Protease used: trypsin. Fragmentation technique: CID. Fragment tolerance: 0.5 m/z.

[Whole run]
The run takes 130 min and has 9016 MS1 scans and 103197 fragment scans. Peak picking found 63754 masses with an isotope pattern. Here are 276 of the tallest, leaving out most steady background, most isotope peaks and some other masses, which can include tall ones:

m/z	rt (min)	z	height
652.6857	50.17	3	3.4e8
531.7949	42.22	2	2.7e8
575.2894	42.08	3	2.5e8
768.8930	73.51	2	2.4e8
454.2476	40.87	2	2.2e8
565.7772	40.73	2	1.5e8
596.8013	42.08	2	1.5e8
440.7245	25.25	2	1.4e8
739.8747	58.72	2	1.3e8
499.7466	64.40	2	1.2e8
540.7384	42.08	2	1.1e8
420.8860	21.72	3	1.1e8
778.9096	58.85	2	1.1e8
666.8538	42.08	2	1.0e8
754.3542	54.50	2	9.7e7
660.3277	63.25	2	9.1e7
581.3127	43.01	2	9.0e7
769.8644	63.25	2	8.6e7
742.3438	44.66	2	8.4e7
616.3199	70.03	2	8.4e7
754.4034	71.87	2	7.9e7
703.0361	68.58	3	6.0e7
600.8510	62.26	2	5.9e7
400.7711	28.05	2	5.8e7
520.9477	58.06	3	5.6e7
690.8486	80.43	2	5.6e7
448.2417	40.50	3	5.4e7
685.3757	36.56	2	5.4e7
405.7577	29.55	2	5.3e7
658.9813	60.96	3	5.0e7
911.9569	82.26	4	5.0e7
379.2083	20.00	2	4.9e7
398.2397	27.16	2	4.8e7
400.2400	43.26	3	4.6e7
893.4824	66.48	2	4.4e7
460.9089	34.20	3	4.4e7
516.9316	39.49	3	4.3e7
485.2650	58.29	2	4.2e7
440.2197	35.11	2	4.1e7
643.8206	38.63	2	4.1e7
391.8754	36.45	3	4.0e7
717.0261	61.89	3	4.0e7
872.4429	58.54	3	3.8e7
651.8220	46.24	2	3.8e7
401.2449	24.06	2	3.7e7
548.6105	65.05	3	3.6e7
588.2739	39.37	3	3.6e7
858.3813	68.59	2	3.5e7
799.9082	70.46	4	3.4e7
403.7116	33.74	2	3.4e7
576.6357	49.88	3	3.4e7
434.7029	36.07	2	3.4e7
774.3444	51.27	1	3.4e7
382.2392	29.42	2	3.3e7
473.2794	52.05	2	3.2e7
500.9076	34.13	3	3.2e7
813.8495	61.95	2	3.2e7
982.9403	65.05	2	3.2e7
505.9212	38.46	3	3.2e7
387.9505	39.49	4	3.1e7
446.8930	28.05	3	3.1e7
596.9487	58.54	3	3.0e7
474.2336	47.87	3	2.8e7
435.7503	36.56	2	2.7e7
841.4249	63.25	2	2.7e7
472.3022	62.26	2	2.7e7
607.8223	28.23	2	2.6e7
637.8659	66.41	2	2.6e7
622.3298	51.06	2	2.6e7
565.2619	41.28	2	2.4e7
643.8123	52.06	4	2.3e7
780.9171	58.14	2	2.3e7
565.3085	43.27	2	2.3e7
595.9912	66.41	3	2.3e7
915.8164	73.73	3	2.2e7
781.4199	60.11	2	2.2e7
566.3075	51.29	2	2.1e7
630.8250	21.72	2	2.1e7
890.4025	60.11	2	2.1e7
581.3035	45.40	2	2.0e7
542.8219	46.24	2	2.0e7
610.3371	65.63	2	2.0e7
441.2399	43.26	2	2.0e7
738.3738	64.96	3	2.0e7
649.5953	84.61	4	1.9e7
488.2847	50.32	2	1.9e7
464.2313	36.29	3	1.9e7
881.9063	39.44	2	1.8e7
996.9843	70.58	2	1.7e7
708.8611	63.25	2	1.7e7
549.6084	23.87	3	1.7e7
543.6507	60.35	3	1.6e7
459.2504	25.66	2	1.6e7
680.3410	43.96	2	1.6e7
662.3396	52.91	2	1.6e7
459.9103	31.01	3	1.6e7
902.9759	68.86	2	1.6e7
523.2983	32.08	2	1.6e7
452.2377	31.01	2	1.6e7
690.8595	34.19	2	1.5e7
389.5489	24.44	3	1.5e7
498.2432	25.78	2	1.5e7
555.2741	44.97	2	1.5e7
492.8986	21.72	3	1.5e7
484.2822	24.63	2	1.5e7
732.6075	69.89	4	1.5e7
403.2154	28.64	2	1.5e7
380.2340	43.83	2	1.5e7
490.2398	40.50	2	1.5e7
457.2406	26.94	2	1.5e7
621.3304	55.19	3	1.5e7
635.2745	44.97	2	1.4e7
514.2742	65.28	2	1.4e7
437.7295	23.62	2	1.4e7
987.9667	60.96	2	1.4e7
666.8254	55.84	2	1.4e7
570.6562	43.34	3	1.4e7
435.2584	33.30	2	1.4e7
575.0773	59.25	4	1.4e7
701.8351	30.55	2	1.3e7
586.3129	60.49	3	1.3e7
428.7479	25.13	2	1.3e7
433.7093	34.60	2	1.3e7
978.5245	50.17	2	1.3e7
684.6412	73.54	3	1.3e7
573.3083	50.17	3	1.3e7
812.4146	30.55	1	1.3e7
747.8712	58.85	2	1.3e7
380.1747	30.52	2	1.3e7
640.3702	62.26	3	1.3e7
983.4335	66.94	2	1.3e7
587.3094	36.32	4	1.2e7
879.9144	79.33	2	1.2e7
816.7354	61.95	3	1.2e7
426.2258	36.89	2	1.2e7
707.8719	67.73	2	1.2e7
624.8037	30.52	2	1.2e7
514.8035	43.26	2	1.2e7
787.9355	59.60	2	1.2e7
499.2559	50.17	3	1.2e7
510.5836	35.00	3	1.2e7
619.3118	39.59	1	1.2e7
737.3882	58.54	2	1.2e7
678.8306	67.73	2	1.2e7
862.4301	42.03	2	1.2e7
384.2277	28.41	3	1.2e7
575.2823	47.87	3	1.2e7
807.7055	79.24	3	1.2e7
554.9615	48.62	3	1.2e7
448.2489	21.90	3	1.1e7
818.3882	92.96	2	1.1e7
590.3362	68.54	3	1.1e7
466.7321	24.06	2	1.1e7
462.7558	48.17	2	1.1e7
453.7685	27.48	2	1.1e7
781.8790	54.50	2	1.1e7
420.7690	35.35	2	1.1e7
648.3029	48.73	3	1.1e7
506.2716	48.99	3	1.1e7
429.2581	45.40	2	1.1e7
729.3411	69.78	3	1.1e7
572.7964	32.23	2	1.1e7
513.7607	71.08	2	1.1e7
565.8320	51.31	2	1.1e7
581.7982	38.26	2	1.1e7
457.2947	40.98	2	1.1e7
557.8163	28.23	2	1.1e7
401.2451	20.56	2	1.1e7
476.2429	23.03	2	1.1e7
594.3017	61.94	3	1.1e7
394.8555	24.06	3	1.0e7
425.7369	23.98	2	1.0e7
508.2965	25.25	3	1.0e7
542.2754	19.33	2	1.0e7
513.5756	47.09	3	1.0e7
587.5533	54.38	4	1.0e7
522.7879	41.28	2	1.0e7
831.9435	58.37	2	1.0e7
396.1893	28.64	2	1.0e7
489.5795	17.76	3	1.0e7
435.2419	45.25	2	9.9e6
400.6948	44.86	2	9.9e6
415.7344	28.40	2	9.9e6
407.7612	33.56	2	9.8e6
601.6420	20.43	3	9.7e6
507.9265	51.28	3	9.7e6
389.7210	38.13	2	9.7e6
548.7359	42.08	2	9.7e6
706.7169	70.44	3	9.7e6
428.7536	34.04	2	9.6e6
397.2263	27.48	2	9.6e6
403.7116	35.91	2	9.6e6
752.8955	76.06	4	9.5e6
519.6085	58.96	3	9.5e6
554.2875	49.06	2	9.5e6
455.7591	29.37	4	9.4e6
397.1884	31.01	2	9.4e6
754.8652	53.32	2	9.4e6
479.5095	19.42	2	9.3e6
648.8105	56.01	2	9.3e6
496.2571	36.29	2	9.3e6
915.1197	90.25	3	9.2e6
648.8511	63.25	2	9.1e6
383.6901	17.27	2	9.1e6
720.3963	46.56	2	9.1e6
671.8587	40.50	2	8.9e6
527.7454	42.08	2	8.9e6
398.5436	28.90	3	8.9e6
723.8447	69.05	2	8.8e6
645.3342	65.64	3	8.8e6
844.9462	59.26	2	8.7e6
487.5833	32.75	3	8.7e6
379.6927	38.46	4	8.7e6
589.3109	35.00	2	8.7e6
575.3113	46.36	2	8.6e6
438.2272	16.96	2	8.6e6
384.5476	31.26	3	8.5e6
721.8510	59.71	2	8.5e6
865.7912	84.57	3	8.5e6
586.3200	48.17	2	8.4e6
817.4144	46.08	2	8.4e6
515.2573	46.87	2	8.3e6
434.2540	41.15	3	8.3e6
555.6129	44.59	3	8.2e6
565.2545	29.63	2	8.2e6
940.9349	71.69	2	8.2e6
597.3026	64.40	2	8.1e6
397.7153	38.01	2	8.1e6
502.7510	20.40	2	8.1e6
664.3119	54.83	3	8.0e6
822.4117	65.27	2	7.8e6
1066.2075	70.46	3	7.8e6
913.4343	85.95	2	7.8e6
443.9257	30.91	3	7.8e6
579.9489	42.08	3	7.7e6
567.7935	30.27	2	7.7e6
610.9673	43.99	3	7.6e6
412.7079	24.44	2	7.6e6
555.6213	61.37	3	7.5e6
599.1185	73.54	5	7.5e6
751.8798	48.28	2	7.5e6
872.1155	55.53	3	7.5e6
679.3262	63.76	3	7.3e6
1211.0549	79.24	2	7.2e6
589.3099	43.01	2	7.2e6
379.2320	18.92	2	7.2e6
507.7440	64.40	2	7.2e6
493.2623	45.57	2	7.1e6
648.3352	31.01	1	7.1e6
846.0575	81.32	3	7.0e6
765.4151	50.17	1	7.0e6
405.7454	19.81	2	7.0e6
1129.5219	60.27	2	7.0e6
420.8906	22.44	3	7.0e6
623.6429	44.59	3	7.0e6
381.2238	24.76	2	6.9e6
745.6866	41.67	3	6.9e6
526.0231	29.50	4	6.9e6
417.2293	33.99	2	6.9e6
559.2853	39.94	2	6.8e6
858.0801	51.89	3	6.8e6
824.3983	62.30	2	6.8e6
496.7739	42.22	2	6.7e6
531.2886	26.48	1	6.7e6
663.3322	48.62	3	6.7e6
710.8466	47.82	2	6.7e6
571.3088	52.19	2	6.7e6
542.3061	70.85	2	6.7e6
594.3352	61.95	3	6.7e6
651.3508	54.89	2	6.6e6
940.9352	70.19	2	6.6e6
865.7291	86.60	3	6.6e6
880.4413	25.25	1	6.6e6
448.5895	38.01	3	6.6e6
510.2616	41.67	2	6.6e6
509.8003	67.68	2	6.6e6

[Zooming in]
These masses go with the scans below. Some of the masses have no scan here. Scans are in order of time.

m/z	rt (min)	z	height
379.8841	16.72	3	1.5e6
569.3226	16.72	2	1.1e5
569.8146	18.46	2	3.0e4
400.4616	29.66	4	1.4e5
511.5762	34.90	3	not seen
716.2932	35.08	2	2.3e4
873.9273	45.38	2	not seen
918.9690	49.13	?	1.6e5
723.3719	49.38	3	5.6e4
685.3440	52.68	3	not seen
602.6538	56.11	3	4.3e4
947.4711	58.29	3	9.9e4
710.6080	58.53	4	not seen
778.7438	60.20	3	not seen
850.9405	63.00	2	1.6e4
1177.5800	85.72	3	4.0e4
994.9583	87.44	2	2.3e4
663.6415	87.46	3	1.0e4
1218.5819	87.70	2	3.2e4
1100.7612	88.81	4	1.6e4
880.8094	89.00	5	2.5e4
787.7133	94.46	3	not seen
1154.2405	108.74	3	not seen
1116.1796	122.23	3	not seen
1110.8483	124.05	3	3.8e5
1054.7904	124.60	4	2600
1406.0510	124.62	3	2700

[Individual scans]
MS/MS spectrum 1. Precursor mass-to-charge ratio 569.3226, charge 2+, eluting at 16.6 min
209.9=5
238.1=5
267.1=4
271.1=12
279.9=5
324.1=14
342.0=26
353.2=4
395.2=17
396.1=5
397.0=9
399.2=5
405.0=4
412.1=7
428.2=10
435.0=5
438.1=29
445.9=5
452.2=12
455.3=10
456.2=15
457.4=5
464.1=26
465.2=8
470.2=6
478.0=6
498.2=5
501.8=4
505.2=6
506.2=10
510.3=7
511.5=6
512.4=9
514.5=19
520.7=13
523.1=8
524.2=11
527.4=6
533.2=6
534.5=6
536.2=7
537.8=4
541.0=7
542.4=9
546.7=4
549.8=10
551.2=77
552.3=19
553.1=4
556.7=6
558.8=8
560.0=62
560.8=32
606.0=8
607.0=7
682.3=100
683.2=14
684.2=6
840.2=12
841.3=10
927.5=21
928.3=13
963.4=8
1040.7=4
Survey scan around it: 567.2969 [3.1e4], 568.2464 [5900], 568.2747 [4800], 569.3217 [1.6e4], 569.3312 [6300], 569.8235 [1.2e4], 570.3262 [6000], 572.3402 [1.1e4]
Possible peptides: {"PLSGTPAPNKR": 0.99}
Fragment assignments:
y6	682.3
y9 +SGT	927.5
y10 +L	1040.7
b5	456.2
b10	963.4
y3-H2O	399.2
precursor-H2O++	560.0
b5 M+1	457.4
y6 M+1	683.2
y9 M+1	928.3

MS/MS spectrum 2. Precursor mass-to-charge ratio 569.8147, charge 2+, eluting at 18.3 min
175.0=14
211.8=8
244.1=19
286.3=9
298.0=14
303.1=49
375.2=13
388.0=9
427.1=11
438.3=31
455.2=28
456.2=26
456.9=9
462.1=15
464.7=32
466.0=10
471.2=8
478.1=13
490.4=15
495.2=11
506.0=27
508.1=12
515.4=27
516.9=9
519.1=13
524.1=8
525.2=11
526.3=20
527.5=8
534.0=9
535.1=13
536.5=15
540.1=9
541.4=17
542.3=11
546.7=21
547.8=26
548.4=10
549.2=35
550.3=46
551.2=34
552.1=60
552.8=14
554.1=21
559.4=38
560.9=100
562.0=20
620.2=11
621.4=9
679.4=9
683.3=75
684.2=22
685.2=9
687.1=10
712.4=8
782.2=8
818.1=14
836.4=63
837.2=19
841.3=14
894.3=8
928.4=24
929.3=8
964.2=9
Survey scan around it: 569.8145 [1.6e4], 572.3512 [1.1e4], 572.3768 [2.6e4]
Possible peptides: {"PLSGTPAPN(deam)KR": 0.99}
Fragment assignments:
y1 +R	175.0
y2 +K	303.1
y6	683.3
y8 +GT	841.3
y9 +S	928.4
y9++	464.7
b3 +PLS	298.0
b9	836.4
precursor-H2O++	560.9
y6 M+1	684.2
b9 M+1	837.2
y9 M+1	929.3

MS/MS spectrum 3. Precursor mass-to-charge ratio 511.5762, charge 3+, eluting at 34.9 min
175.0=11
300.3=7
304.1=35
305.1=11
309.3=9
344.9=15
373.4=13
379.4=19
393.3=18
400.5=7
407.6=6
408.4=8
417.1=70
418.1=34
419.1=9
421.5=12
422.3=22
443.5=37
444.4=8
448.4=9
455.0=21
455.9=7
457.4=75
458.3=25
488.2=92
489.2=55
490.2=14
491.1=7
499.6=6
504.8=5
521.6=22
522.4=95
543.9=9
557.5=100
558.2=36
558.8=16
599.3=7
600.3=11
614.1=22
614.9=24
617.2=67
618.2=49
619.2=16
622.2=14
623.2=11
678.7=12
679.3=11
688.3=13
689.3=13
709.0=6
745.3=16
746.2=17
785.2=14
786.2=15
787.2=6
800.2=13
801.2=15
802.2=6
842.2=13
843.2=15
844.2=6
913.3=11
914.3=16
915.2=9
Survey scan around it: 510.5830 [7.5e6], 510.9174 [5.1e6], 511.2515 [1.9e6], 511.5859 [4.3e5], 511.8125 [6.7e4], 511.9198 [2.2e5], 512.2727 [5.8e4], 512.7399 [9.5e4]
Possible peptides: {"M(ox)AAGAAEAGEAAVAVVE": 0.30, "TGQRSSQPEQEER selected as M+1": 0.20, "anything else": 0.50}
Another sequence also explains some of the peaks.
Fragment assignments, taking the likeliest candidate:
y4	417.1
b9	746.2
b13++	558.8

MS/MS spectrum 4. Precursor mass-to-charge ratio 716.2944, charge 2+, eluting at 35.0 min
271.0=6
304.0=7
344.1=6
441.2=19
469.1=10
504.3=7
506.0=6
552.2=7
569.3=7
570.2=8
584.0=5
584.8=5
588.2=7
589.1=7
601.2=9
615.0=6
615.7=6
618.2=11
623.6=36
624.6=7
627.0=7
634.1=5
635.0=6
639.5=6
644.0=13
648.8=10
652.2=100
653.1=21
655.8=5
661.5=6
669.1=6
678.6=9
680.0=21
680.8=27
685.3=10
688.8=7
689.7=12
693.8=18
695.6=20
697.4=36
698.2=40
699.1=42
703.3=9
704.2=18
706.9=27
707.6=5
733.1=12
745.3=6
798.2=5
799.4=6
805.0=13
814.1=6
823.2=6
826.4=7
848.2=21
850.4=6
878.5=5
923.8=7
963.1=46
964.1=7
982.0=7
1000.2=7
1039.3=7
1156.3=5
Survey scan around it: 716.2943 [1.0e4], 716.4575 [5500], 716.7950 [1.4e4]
Possible peptides: {"AGGPWDDDNAEER": 0.99}
Fragment assignments:
y2 +ER	304.0
y5 +NAE	618.2
y6 +D	733.1
y7 +D	848.2
y8 +D	963.1
y10++ +PW	623.6
y11++ +G	652.2
y12++ +G	680.8
b5	469.1
b6 +D	584.0
b7 +D	699.1
b8 +D	814.1
y5-NH3	601.2
a5	441.2
precursor-H2O++	706.9
y8 M+1	964.1

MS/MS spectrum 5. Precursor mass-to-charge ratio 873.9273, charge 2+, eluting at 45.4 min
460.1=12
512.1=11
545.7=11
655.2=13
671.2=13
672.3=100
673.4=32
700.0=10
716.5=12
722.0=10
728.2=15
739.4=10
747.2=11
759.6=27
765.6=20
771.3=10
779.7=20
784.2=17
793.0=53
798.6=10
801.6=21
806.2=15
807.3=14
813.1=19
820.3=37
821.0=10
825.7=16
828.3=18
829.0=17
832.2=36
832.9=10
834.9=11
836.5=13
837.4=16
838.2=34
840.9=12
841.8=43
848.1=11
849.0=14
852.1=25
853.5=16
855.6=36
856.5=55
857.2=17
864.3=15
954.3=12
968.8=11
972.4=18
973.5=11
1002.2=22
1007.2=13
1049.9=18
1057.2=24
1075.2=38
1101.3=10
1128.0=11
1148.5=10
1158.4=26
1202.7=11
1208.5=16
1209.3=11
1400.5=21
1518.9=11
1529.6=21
Possible peptides: {"TQEISSEGSGVPDLEAK": 0.99}
Fragment assignments:
y4	460.1
y6 +PD	672.3
y7 +V	771.3
y8 +G	828.3
y10 +GS	972.4
y11 +E	1101.3
b8	832.2
b14	1400.5
b15 +E	1529.6
y6-NH3	655.2
a7	747.2
y6 M+1	673.4
y10 M+1	973.5

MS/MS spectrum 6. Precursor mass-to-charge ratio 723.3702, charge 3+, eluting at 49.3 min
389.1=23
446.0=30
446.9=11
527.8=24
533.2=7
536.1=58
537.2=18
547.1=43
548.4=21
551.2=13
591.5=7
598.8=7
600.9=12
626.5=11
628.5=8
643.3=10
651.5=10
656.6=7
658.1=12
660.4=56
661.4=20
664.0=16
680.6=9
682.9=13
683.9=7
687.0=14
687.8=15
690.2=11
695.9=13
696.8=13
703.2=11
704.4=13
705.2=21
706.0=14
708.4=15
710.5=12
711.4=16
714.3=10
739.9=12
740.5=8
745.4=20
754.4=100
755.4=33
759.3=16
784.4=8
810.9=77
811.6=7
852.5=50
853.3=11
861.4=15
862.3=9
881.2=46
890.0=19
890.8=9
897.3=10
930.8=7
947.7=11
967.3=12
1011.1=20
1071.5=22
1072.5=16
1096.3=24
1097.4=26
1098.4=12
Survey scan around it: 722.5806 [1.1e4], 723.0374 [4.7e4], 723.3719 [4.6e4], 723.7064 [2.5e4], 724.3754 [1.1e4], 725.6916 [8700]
Possible peptides: {"HGIGSVTSIDEPSQVITGNQK selected as M+1": 0.90}
Fragment assignments:
y3 +NQK	389.1
y4 +G	446.0
y5 +T	547.1
y6 +I	660.4
y7 +V	759.3
y10 +PSQ	1071.5
y10++	536.1
y11++ +E	600.9
y18++	930.8
b6	551.2
b10	967.3
b11 +E	1096.3
b15++	754.4
b16++ +I	810.9
b17++ +T	861.4
b18++ +G	890.0
b20++ +NQ	1011.1
b6-H2O	533.2
b9 or b17-H2O++	852.5
y4 M+1	446.9
y6 M+1	661.4
y10 M+1	1072.5

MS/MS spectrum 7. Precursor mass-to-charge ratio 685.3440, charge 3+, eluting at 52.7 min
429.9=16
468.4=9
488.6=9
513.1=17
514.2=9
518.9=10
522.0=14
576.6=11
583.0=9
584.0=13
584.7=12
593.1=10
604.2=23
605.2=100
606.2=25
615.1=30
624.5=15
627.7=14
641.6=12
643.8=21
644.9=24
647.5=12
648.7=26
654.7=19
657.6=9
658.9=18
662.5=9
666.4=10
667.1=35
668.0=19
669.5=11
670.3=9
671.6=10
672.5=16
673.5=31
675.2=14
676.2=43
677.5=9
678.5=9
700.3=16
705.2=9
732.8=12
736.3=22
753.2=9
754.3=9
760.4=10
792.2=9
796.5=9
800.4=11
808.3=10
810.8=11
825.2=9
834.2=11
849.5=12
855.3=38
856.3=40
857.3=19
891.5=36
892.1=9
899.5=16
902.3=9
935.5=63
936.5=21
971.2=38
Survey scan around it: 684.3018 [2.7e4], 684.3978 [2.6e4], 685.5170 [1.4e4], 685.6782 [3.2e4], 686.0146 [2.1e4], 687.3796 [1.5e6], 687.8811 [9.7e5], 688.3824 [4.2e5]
Possible peptides: {"IAATNLAGIGQ(deam)PSDPSEHFK": 0.90}
Fragment assignments:
y13++	700.3
y16++ +NLA	849.5
y18++ +AT	935.5
y19++ +A	971.2

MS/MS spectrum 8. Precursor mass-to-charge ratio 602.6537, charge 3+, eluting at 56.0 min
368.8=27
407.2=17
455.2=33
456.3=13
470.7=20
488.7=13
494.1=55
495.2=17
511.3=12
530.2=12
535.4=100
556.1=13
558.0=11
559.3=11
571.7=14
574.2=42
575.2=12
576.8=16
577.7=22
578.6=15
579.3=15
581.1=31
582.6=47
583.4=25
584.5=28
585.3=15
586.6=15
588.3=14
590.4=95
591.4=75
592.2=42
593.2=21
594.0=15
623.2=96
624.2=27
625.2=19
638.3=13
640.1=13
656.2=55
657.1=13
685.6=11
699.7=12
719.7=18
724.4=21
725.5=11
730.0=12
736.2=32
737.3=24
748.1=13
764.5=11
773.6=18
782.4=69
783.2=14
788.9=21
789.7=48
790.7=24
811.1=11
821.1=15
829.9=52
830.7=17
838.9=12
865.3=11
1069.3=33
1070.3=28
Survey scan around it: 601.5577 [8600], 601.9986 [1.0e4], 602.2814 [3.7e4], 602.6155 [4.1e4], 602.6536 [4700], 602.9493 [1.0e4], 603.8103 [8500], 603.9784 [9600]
Possible peptides: {"EDPKGIPEFWLTVFK": 0.80, "anything else": 0.20}
Fragment assignments:
y4	494.1
y7++ +FWL	470.7
y8 +E	1069.3
y8++	535.4
y14++	838.9
b6 or y10++	640.1
y4 M+1	495.2
y8 M+1	1070.3

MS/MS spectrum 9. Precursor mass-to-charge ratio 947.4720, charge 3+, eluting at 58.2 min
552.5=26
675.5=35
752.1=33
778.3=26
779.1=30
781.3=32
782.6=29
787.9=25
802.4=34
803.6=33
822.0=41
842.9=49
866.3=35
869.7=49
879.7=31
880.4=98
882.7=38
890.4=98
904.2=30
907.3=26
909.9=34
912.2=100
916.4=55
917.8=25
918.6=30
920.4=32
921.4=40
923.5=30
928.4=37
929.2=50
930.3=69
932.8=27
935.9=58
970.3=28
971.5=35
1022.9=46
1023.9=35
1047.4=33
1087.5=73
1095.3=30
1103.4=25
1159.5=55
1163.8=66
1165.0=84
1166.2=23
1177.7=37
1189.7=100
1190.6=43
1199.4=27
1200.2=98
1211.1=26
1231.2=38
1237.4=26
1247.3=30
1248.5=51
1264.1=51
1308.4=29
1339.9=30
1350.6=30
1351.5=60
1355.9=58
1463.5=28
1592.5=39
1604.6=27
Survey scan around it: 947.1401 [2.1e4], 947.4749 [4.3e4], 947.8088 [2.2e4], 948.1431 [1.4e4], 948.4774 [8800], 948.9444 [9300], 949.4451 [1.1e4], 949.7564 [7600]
Possible peptides: {"ALQ(deam)EAHQQTLDDLQAEEDKVNTLTK selected as M+1": 0.60, "ALQEAHQQTLDDLQAEEDKVN(deam)TLTK selected as M+1": 0.10, "anything else": 0.30}
Fragment assignments, taking the likeliest candidate:
y6	675.5
y8 +DK	918.6
y9 +E	1047.4
y14++	802.4
y16++ +LD	916.4
y19++ +QQT	1095.3
y20++ +H	1163.8
y21++ +A	1199.4
y22++ +E	1264.1
y22+++	842.9
y24+++ +LQ(deam)	923.5
b8	907.3
b12	1351.5
b21++	1189.7
b10-H2O	1103.4

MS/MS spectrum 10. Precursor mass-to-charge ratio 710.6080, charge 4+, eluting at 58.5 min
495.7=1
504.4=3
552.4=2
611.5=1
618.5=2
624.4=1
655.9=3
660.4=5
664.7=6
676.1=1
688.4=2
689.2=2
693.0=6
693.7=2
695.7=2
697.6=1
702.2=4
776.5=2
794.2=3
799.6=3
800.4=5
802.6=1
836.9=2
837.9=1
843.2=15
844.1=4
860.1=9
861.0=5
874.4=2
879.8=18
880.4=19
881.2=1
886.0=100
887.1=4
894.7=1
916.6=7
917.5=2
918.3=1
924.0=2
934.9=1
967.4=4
Possible peptides: {"ALQEAHQQTLDDLQAEEDKVNTLTK selected as M+1": 0.90}
Fragment assignments:
y12++	688.4
y15++ +DDL	860.1
y16++ +L	916.6
y22+++	843.2
b9++	504.4
y23-H2O+++ or y23-NH3+++	879.8

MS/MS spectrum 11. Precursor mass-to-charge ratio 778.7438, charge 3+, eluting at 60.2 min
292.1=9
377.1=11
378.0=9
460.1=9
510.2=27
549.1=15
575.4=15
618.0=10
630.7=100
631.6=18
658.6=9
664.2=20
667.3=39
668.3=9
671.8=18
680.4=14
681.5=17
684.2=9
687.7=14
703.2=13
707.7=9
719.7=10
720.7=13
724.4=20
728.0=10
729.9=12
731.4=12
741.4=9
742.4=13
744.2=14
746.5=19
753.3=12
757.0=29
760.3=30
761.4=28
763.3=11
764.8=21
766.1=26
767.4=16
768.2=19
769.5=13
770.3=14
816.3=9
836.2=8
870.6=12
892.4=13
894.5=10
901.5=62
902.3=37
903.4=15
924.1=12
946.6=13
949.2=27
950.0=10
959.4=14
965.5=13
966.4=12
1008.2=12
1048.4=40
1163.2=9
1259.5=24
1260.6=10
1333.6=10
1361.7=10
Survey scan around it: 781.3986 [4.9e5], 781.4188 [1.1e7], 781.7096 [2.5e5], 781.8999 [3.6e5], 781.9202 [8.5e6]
Possible peptides: {"YAGLKPEELPTCESLKDTIAR": 0.90}
Fragment assignments:
y5	575.4
y12	1333.6
y12++	667.3
y16++	901.5
y17++ +K	965.5
b3 +YAG	292.1
b6 +LKP	630.7
b14++	760.3
b7-H2O	741.4
b7-NH3	742.4
b6 M+1	631.6

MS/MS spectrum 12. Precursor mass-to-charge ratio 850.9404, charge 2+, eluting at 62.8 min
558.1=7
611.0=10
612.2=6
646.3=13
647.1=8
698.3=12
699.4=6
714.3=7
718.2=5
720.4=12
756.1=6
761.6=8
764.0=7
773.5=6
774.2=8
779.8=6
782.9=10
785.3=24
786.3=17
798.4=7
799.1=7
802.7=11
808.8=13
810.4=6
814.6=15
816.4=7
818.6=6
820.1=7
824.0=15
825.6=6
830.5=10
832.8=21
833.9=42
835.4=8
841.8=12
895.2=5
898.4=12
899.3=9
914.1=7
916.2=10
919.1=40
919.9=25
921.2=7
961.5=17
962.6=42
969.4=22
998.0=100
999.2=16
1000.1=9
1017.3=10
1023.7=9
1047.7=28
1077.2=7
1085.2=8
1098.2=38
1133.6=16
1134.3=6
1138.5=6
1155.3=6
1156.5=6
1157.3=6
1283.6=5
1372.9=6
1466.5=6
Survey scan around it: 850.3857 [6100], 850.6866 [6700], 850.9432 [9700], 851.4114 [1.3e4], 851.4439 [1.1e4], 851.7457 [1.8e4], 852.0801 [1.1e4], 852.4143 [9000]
Possible peptides: none found

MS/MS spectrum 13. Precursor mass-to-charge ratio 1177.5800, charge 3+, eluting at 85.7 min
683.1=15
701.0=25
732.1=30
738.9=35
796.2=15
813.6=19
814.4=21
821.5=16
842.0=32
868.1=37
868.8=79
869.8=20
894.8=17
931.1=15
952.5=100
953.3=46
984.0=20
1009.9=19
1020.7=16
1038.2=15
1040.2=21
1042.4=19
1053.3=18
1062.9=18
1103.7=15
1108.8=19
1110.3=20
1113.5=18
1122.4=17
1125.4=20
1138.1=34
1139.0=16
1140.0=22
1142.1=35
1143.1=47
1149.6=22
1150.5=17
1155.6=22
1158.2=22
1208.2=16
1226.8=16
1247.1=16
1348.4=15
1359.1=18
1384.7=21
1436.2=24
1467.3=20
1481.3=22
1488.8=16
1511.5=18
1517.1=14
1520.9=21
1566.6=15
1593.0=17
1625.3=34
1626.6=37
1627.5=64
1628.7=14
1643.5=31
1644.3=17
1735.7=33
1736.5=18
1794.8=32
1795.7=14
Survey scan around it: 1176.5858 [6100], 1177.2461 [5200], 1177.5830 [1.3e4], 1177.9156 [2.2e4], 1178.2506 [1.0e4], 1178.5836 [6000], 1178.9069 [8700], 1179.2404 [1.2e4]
Possible peptides: {"HLDTEVNEVYISLLPAPPDPEEEEEIARVEP selected as M+1": 0.35, "anything else": 0.65}
Fragment assignments:
y15	1735.7
y15++	868.8
y17++ +PA	952.5
y20++ +SLL	1108.8
y22++ +YI	1247.1
b12++	701.0
b14 +LL	1626.6
b16 +PA	1794.8
b24++	1359.1
b28+++	1062.9
b29++ +V	1643.5
y7-NH3	796.2
b16 M+1	1795.7

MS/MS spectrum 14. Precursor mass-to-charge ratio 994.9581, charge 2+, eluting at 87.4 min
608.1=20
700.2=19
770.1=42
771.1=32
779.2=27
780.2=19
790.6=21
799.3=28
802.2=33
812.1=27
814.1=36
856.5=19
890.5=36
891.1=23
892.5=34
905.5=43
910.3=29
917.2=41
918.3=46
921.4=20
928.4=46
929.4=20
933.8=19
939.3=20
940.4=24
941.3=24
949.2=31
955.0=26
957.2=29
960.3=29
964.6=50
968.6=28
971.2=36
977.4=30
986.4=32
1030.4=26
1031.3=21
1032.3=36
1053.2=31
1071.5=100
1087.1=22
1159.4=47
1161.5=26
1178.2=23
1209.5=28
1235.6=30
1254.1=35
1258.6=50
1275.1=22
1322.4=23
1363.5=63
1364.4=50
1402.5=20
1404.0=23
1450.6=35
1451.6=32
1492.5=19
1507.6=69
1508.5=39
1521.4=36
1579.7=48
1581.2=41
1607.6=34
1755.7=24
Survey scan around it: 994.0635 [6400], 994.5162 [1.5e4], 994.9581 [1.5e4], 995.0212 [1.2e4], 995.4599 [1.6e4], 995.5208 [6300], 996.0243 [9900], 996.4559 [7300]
Possible peptides: {"YFVSEGFELFCAQSFSK": 0.99}
Fragment assignments:
y7	770.1
y8 +F	917.2
y9 +L	1030.4
y10 +E	1159.4
y12 +GF	1363.5
y13 +E	1492.5
y14 +S	1579.7
y14++	790.6
b11	1322.4
b13 +AQ	1521.4
b15 +SF	1755.7
b5-H2O	608.1
b7-H2O	812.1
b8-H2O	941.3
y9 M+1	1031.3
y12 M+1	1364.4

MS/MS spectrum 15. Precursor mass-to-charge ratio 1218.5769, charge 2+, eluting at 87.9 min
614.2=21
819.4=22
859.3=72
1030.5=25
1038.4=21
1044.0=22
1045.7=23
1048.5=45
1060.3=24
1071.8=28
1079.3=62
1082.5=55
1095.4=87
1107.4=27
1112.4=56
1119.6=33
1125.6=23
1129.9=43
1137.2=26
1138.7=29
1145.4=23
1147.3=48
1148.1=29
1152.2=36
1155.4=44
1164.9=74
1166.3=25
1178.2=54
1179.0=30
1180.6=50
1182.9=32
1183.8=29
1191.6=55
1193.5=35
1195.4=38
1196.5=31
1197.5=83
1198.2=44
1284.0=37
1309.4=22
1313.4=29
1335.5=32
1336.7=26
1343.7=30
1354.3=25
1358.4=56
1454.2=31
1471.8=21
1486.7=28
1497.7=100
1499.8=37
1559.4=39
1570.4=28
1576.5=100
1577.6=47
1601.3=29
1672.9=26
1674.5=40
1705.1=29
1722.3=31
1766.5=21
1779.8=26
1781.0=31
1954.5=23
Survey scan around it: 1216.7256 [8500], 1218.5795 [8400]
Possible peptides: {"VFEEMN(deam)VDLQEELPSLWNSR": 0.35, "anything else": 0.65}
Fragment assignments:
y7	859.3
y11	1358.4
y12 +L	1471.8
y18++	1095.4
b11	1335.5
b14 +ELP	1674.5
b9-H2O	1060.3
b11 M+1	1336.7

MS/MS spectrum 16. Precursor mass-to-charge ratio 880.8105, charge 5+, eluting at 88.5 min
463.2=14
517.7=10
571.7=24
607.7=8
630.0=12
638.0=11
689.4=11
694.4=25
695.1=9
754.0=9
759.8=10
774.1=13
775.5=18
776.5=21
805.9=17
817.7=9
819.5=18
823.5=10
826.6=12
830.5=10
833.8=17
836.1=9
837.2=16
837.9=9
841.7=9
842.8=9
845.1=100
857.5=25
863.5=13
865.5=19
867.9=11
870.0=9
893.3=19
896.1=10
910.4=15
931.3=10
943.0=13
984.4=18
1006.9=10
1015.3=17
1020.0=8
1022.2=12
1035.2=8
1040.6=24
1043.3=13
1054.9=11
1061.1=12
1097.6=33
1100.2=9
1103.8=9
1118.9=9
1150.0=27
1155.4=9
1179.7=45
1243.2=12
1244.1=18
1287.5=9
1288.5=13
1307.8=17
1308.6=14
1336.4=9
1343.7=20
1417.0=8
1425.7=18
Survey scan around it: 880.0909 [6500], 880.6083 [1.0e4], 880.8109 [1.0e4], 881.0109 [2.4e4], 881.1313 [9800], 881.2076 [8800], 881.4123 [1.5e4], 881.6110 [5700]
Possible peptides: {"RHPYFYAPELLYYAEQYNEILTQCCAEADKESCLTPK": 0.80, "anything else": 0.20}
Fragment assignments:
y22++	1244.1
y23++ +E	1308.6
y25++ +YA	1425.7
y31+++	1179.7
b10++	638.0
b11++ +L	694.4
b13++ +YY	857.5

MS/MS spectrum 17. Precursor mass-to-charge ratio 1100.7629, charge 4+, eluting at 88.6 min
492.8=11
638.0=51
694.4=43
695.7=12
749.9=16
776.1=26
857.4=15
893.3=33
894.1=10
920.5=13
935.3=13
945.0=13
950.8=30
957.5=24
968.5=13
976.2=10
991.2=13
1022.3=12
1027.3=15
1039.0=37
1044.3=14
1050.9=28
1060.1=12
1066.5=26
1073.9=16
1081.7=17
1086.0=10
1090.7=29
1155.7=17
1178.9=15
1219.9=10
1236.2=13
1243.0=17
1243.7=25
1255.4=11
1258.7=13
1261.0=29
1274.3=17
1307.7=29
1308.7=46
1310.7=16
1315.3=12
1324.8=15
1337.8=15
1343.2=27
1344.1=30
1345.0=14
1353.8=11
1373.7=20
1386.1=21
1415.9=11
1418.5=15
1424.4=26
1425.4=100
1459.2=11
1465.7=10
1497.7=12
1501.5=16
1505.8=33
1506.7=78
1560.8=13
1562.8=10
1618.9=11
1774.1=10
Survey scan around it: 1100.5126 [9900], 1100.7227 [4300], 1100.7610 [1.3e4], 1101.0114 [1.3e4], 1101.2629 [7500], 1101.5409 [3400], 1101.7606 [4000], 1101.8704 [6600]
Possible peptides: {"RHPYFYAPELLYYAEQYNEILTQCCAEADKESCLTPK": 0.90}
Fragment assignments:
y14	1497.7
y23++	1308.7
y24++ +A	1344.1
y25++ +Y	1425.4
y25+++	950.8
b7	935.3
b10++ +PEL	638.0
b11++ +L	694.4
b12++ +Y	776.1
b13++ +Y	857.4
b14++ +A	893.3
b15++ +E	957.5
b21++	1337.8

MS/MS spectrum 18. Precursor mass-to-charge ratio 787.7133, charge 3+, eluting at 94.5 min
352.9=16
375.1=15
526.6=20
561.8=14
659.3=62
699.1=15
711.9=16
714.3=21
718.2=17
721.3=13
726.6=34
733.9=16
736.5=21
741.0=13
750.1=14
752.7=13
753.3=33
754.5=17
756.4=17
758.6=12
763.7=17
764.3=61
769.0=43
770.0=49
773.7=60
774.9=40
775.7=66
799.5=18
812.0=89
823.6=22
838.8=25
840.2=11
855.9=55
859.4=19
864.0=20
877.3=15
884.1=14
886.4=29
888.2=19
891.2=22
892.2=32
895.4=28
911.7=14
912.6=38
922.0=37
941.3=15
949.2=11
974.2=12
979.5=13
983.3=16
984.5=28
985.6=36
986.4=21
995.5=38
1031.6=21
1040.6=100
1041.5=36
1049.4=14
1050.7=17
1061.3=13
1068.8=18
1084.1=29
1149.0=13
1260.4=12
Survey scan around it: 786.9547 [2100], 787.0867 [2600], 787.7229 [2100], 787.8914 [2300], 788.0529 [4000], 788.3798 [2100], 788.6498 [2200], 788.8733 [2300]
Possible peptides: no confident match

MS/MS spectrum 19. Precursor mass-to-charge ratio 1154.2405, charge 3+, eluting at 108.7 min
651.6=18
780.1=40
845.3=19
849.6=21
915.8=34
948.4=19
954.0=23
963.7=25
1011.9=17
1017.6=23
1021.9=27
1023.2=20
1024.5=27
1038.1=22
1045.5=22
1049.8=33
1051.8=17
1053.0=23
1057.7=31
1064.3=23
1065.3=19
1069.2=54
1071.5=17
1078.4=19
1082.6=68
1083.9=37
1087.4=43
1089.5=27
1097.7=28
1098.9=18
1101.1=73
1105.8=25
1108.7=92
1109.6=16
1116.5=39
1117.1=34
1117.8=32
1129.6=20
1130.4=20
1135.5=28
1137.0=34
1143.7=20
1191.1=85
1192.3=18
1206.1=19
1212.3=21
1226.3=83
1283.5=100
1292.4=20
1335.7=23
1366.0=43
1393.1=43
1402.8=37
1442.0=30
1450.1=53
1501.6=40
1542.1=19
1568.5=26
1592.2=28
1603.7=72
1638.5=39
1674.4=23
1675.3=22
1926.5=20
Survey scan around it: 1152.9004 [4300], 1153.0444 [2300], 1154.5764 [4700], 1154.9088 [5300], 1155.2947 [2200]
Possible peptides: {"LAAC(cam)FLDSMATLGLAAYGYGIRYEFGIFNQK": 0.90}
Fragment assignments:
y10++	651.6
y16++	963.7
y19++ +GLA	1083.9
y21++ +TL	1191.1
y23++ +MA	1292.4
y24++ +S	1335.7
y25++ +D	1393.1
y26++ +L	1450.1
y28++ +C(cam)F	1603.7
y28+++	1069.2
y30++ +AA	1674.4
b20++	1024.5
b21-H2O++	1071.5

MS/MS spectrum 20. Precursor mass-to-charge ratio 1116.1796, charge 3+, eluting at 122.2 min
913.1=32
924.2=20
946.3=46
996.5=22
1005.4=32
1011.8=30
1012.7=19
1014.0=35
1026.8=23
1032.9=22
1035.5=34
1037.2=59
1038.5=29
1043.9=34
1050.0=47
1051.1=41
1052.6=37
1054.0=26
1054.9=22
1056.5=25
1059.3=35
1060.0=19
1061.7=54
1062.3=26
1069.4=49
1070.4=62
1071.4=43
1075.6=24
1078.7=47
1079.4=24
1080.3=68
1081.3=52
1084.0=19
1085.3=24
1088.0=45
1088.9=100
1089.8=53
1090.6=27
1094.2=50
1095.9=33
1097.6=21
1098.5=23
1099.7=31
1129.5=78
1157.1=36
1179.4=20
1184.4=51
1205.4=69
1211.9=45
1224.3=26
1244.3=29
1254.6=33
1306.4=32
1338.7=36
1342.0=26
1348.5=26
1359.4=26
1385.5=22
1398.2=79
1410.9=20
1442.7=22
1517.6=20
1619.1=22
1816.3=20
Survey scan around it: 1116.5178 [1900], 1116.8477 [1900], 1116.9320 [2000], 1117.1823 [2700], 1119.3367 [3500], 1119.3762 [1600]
Possible peptides: {"EELDAIIEEVDEDGSGTIDFEEFLVMM(ox)VR": 0.30, "EELDAIIEEVDEDGSGTIDFEEFLVM(ox)MVR": 0.25, "anything else": 0.45}
Positional isomers that this scan does not fully resolve.
Fragment assignments, taking the likeliest candidate:
y16++	924.2
y23++	1338.7
b12	1385.5
b24++	1348.5
b25++ +V	1398.2

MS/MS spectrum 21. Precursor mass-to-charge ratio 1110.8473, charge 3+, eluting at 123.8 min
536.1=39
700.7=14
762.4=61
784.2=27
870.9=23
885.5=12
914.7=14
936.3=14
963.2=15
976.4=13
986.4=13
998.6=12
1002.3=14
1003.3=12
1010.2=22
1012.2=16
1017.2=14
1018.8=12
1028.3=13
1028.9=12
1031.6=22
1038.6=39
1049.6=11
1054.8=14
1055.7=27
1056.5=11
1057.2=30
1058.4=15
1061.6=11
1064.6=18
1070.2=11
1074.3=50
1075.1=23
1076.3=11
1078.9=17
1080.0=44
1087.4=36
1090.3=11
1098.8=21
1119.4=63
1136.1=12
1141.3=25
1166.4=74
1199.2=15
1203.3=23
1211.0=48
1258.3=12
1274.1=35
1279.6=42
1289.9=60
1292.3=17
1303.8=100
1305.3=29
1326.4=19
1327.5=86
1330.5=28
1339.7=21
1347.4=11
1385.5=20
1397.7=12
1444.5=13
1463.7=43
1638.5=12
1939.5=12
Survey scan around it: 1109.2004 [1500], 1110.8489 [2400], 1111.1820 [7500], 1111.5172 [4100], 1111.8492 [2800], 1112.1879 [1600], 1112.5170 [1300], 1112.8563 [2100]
Possible peptides: {"EELDAIIEEVDEDGSGTIDFEEFLVMMVR": 0.60, "anything else": 0.40}
Fragment assignments:
y4	536.1
y22++	1274.1
y23++ +I	1330.5
b7	784.2
b10 +EEV	1141.3
b12 +DE	1385.5
b23++	1292.3
b26++ +LVM	1463.7
y18-H2O++	1028.9
b24-H2O++	1339.7

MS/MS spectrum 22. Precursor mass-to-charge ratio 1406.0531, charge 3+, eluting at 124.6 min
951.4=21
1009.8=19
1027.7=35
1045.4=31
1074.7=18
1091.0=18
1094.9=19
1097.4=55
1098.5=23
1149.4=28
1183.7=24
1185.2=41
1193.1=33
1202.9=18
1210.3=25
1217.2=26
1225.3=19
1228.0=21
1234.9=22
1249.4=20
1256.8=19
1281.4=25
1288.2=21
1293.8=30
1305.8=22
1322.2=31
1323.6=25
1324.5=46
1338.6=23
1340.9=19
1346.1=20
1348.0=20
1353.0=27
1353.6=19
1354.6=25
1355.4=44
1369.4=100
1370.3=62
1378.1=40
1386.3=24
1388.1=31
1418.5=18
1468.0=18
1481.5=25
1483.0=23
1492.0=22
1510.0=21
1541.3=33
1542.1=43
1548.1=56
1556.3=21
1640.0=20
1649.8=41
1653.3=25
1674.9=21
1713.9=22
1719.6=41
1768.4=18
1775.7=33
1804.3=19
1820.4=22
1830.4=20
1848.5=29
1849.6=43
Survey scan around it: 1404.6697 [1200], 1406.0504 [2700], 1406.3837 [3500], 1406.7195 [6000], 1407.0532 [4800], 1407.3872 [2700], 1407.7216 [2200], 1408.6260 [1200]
Possible peptides: {"VFLVGDYSSSAEFFVTVAVFAFLYSMGALATYIFLQNK": 0.60, "anything else": 0.40}
Fragment assignments:
y9	1097.4
y10 +L	1210.3
y11 +A	1281.4
y12 +G	1338.6
y15 +YSM	1719.6
y26++	1481.5
b17	1848.5
b19++ +AV	1009.8
b22++ +FAF	1193.1
b23++ +L	1249.4
b27++	1468.0
y9 M+1	1098.5

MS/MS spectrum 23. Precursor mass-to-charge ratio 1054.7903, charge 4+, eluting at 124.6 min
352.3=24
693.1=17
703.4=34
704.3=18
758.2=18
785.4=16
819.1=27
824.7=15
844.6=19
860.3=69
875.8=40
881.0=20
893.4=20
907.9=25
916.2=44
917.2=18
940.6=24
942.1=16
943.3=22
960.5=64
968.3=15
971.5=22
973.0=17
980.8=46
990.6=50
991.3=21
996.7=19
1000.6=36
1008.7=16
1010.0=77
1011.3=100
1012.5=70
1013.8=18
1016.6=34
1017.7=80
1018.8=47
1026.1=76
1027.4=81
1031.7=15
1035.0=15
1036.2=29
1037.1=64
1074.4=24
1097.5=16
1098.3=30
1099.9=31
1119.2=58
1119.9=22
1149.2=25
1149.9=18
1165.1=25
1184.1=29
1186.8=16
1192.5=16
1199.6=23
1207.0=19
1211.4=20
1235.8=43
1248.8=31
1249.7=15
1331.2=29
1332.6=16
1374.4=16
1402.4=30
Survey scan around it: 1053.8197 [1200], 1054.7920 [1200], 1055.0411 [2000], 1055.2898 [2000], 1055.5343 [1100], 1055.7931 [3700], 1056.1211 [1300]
Possible peptides: {"VFLVGDYSSSAEFFVTVAVFAFLYSMGALATYIFLQNK": 0.90}
Fragment assignments:
y9	1097.5
y17++	990.6
y18++ +A	1026.1
y19++ +F	1099.9
y20++ +V	1149.2
b19++	1010.0
b21++ +FA	1119.2
b25++	1374.4

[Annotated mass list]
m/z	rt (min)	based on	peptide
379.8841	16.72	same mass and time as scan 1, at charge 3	PLSGTPAPNKR
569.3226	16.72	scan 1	PLSGTPAPNKR
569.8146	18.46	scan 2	PLSGTPAPN(deam)KR
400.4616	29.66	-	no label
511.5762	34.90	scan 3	M(ox)AAGAAEAGEAAVAVVE (only a guess)
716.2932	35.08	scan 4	AGGPWDDDNAEER
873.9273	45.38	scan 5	TQEISSEGSGVPDLEAK
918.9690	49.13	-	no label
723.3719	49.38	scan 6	HGIGSVTSIDEPSQVITGNQK selected as M+1
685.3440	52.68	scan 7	IAATNLAGIGQ(deam)PSDPSEHFK
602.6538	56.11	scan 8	EDPKGIPEFWLTVFK (uncertain)
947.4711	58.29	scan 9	ALQ(deam)EAHQQTLDDLQAEEDKVNTLTK selected as M+1 (uncertain)
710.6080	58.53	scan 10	ALQEAHQQTLDDLQAEEDKVNTLTK selected as M+1
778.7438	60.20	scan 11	YAGLKPEELPTCESLKDTIAR
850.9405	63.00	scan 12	no label
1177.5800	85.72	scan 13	HLDTEVNEVYISLLPAPPDPEEEEEIARVEP selected as M+1 (only a guess)
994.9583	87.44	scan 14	YFVSEGFELFCAQSFSK
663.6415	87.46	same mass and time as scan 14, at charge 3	YFVSEGFELFCAQSFSK
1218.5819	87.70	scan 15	VFEEMN(deam)VDLQEELPSLWNSR (only a guess)
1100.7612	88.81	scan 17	RHPYFYAPELLYYAEQYNEILTQCCAEADKESCLTPK
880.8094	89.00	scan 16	RHPYFYAPELLYYAEQYNEILTQCCAEADKESCLTPK (uncertain)
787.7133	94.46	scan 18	no label
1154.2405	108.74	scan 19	LAAC(cam)FLDSMATLGLAAYGYGIRYEFGIFNQK
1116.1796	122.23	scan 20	EELDAIIEEVDEDGSGTIDFEEFLVMM(ox)VR (only a guess)
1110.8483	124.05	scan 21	EELDAIIEEVDEDGSGTIDFEEFLVMMVR (uncertain)
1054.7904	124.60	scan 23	VFLVGDYSSSAEFFVTVAVFAFLYSMGALATYIFLQNK
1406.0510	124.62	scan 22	VFLVGDYSSSAEFFVTVAVFAFLYSMGALATYIFLQNK (uncertain)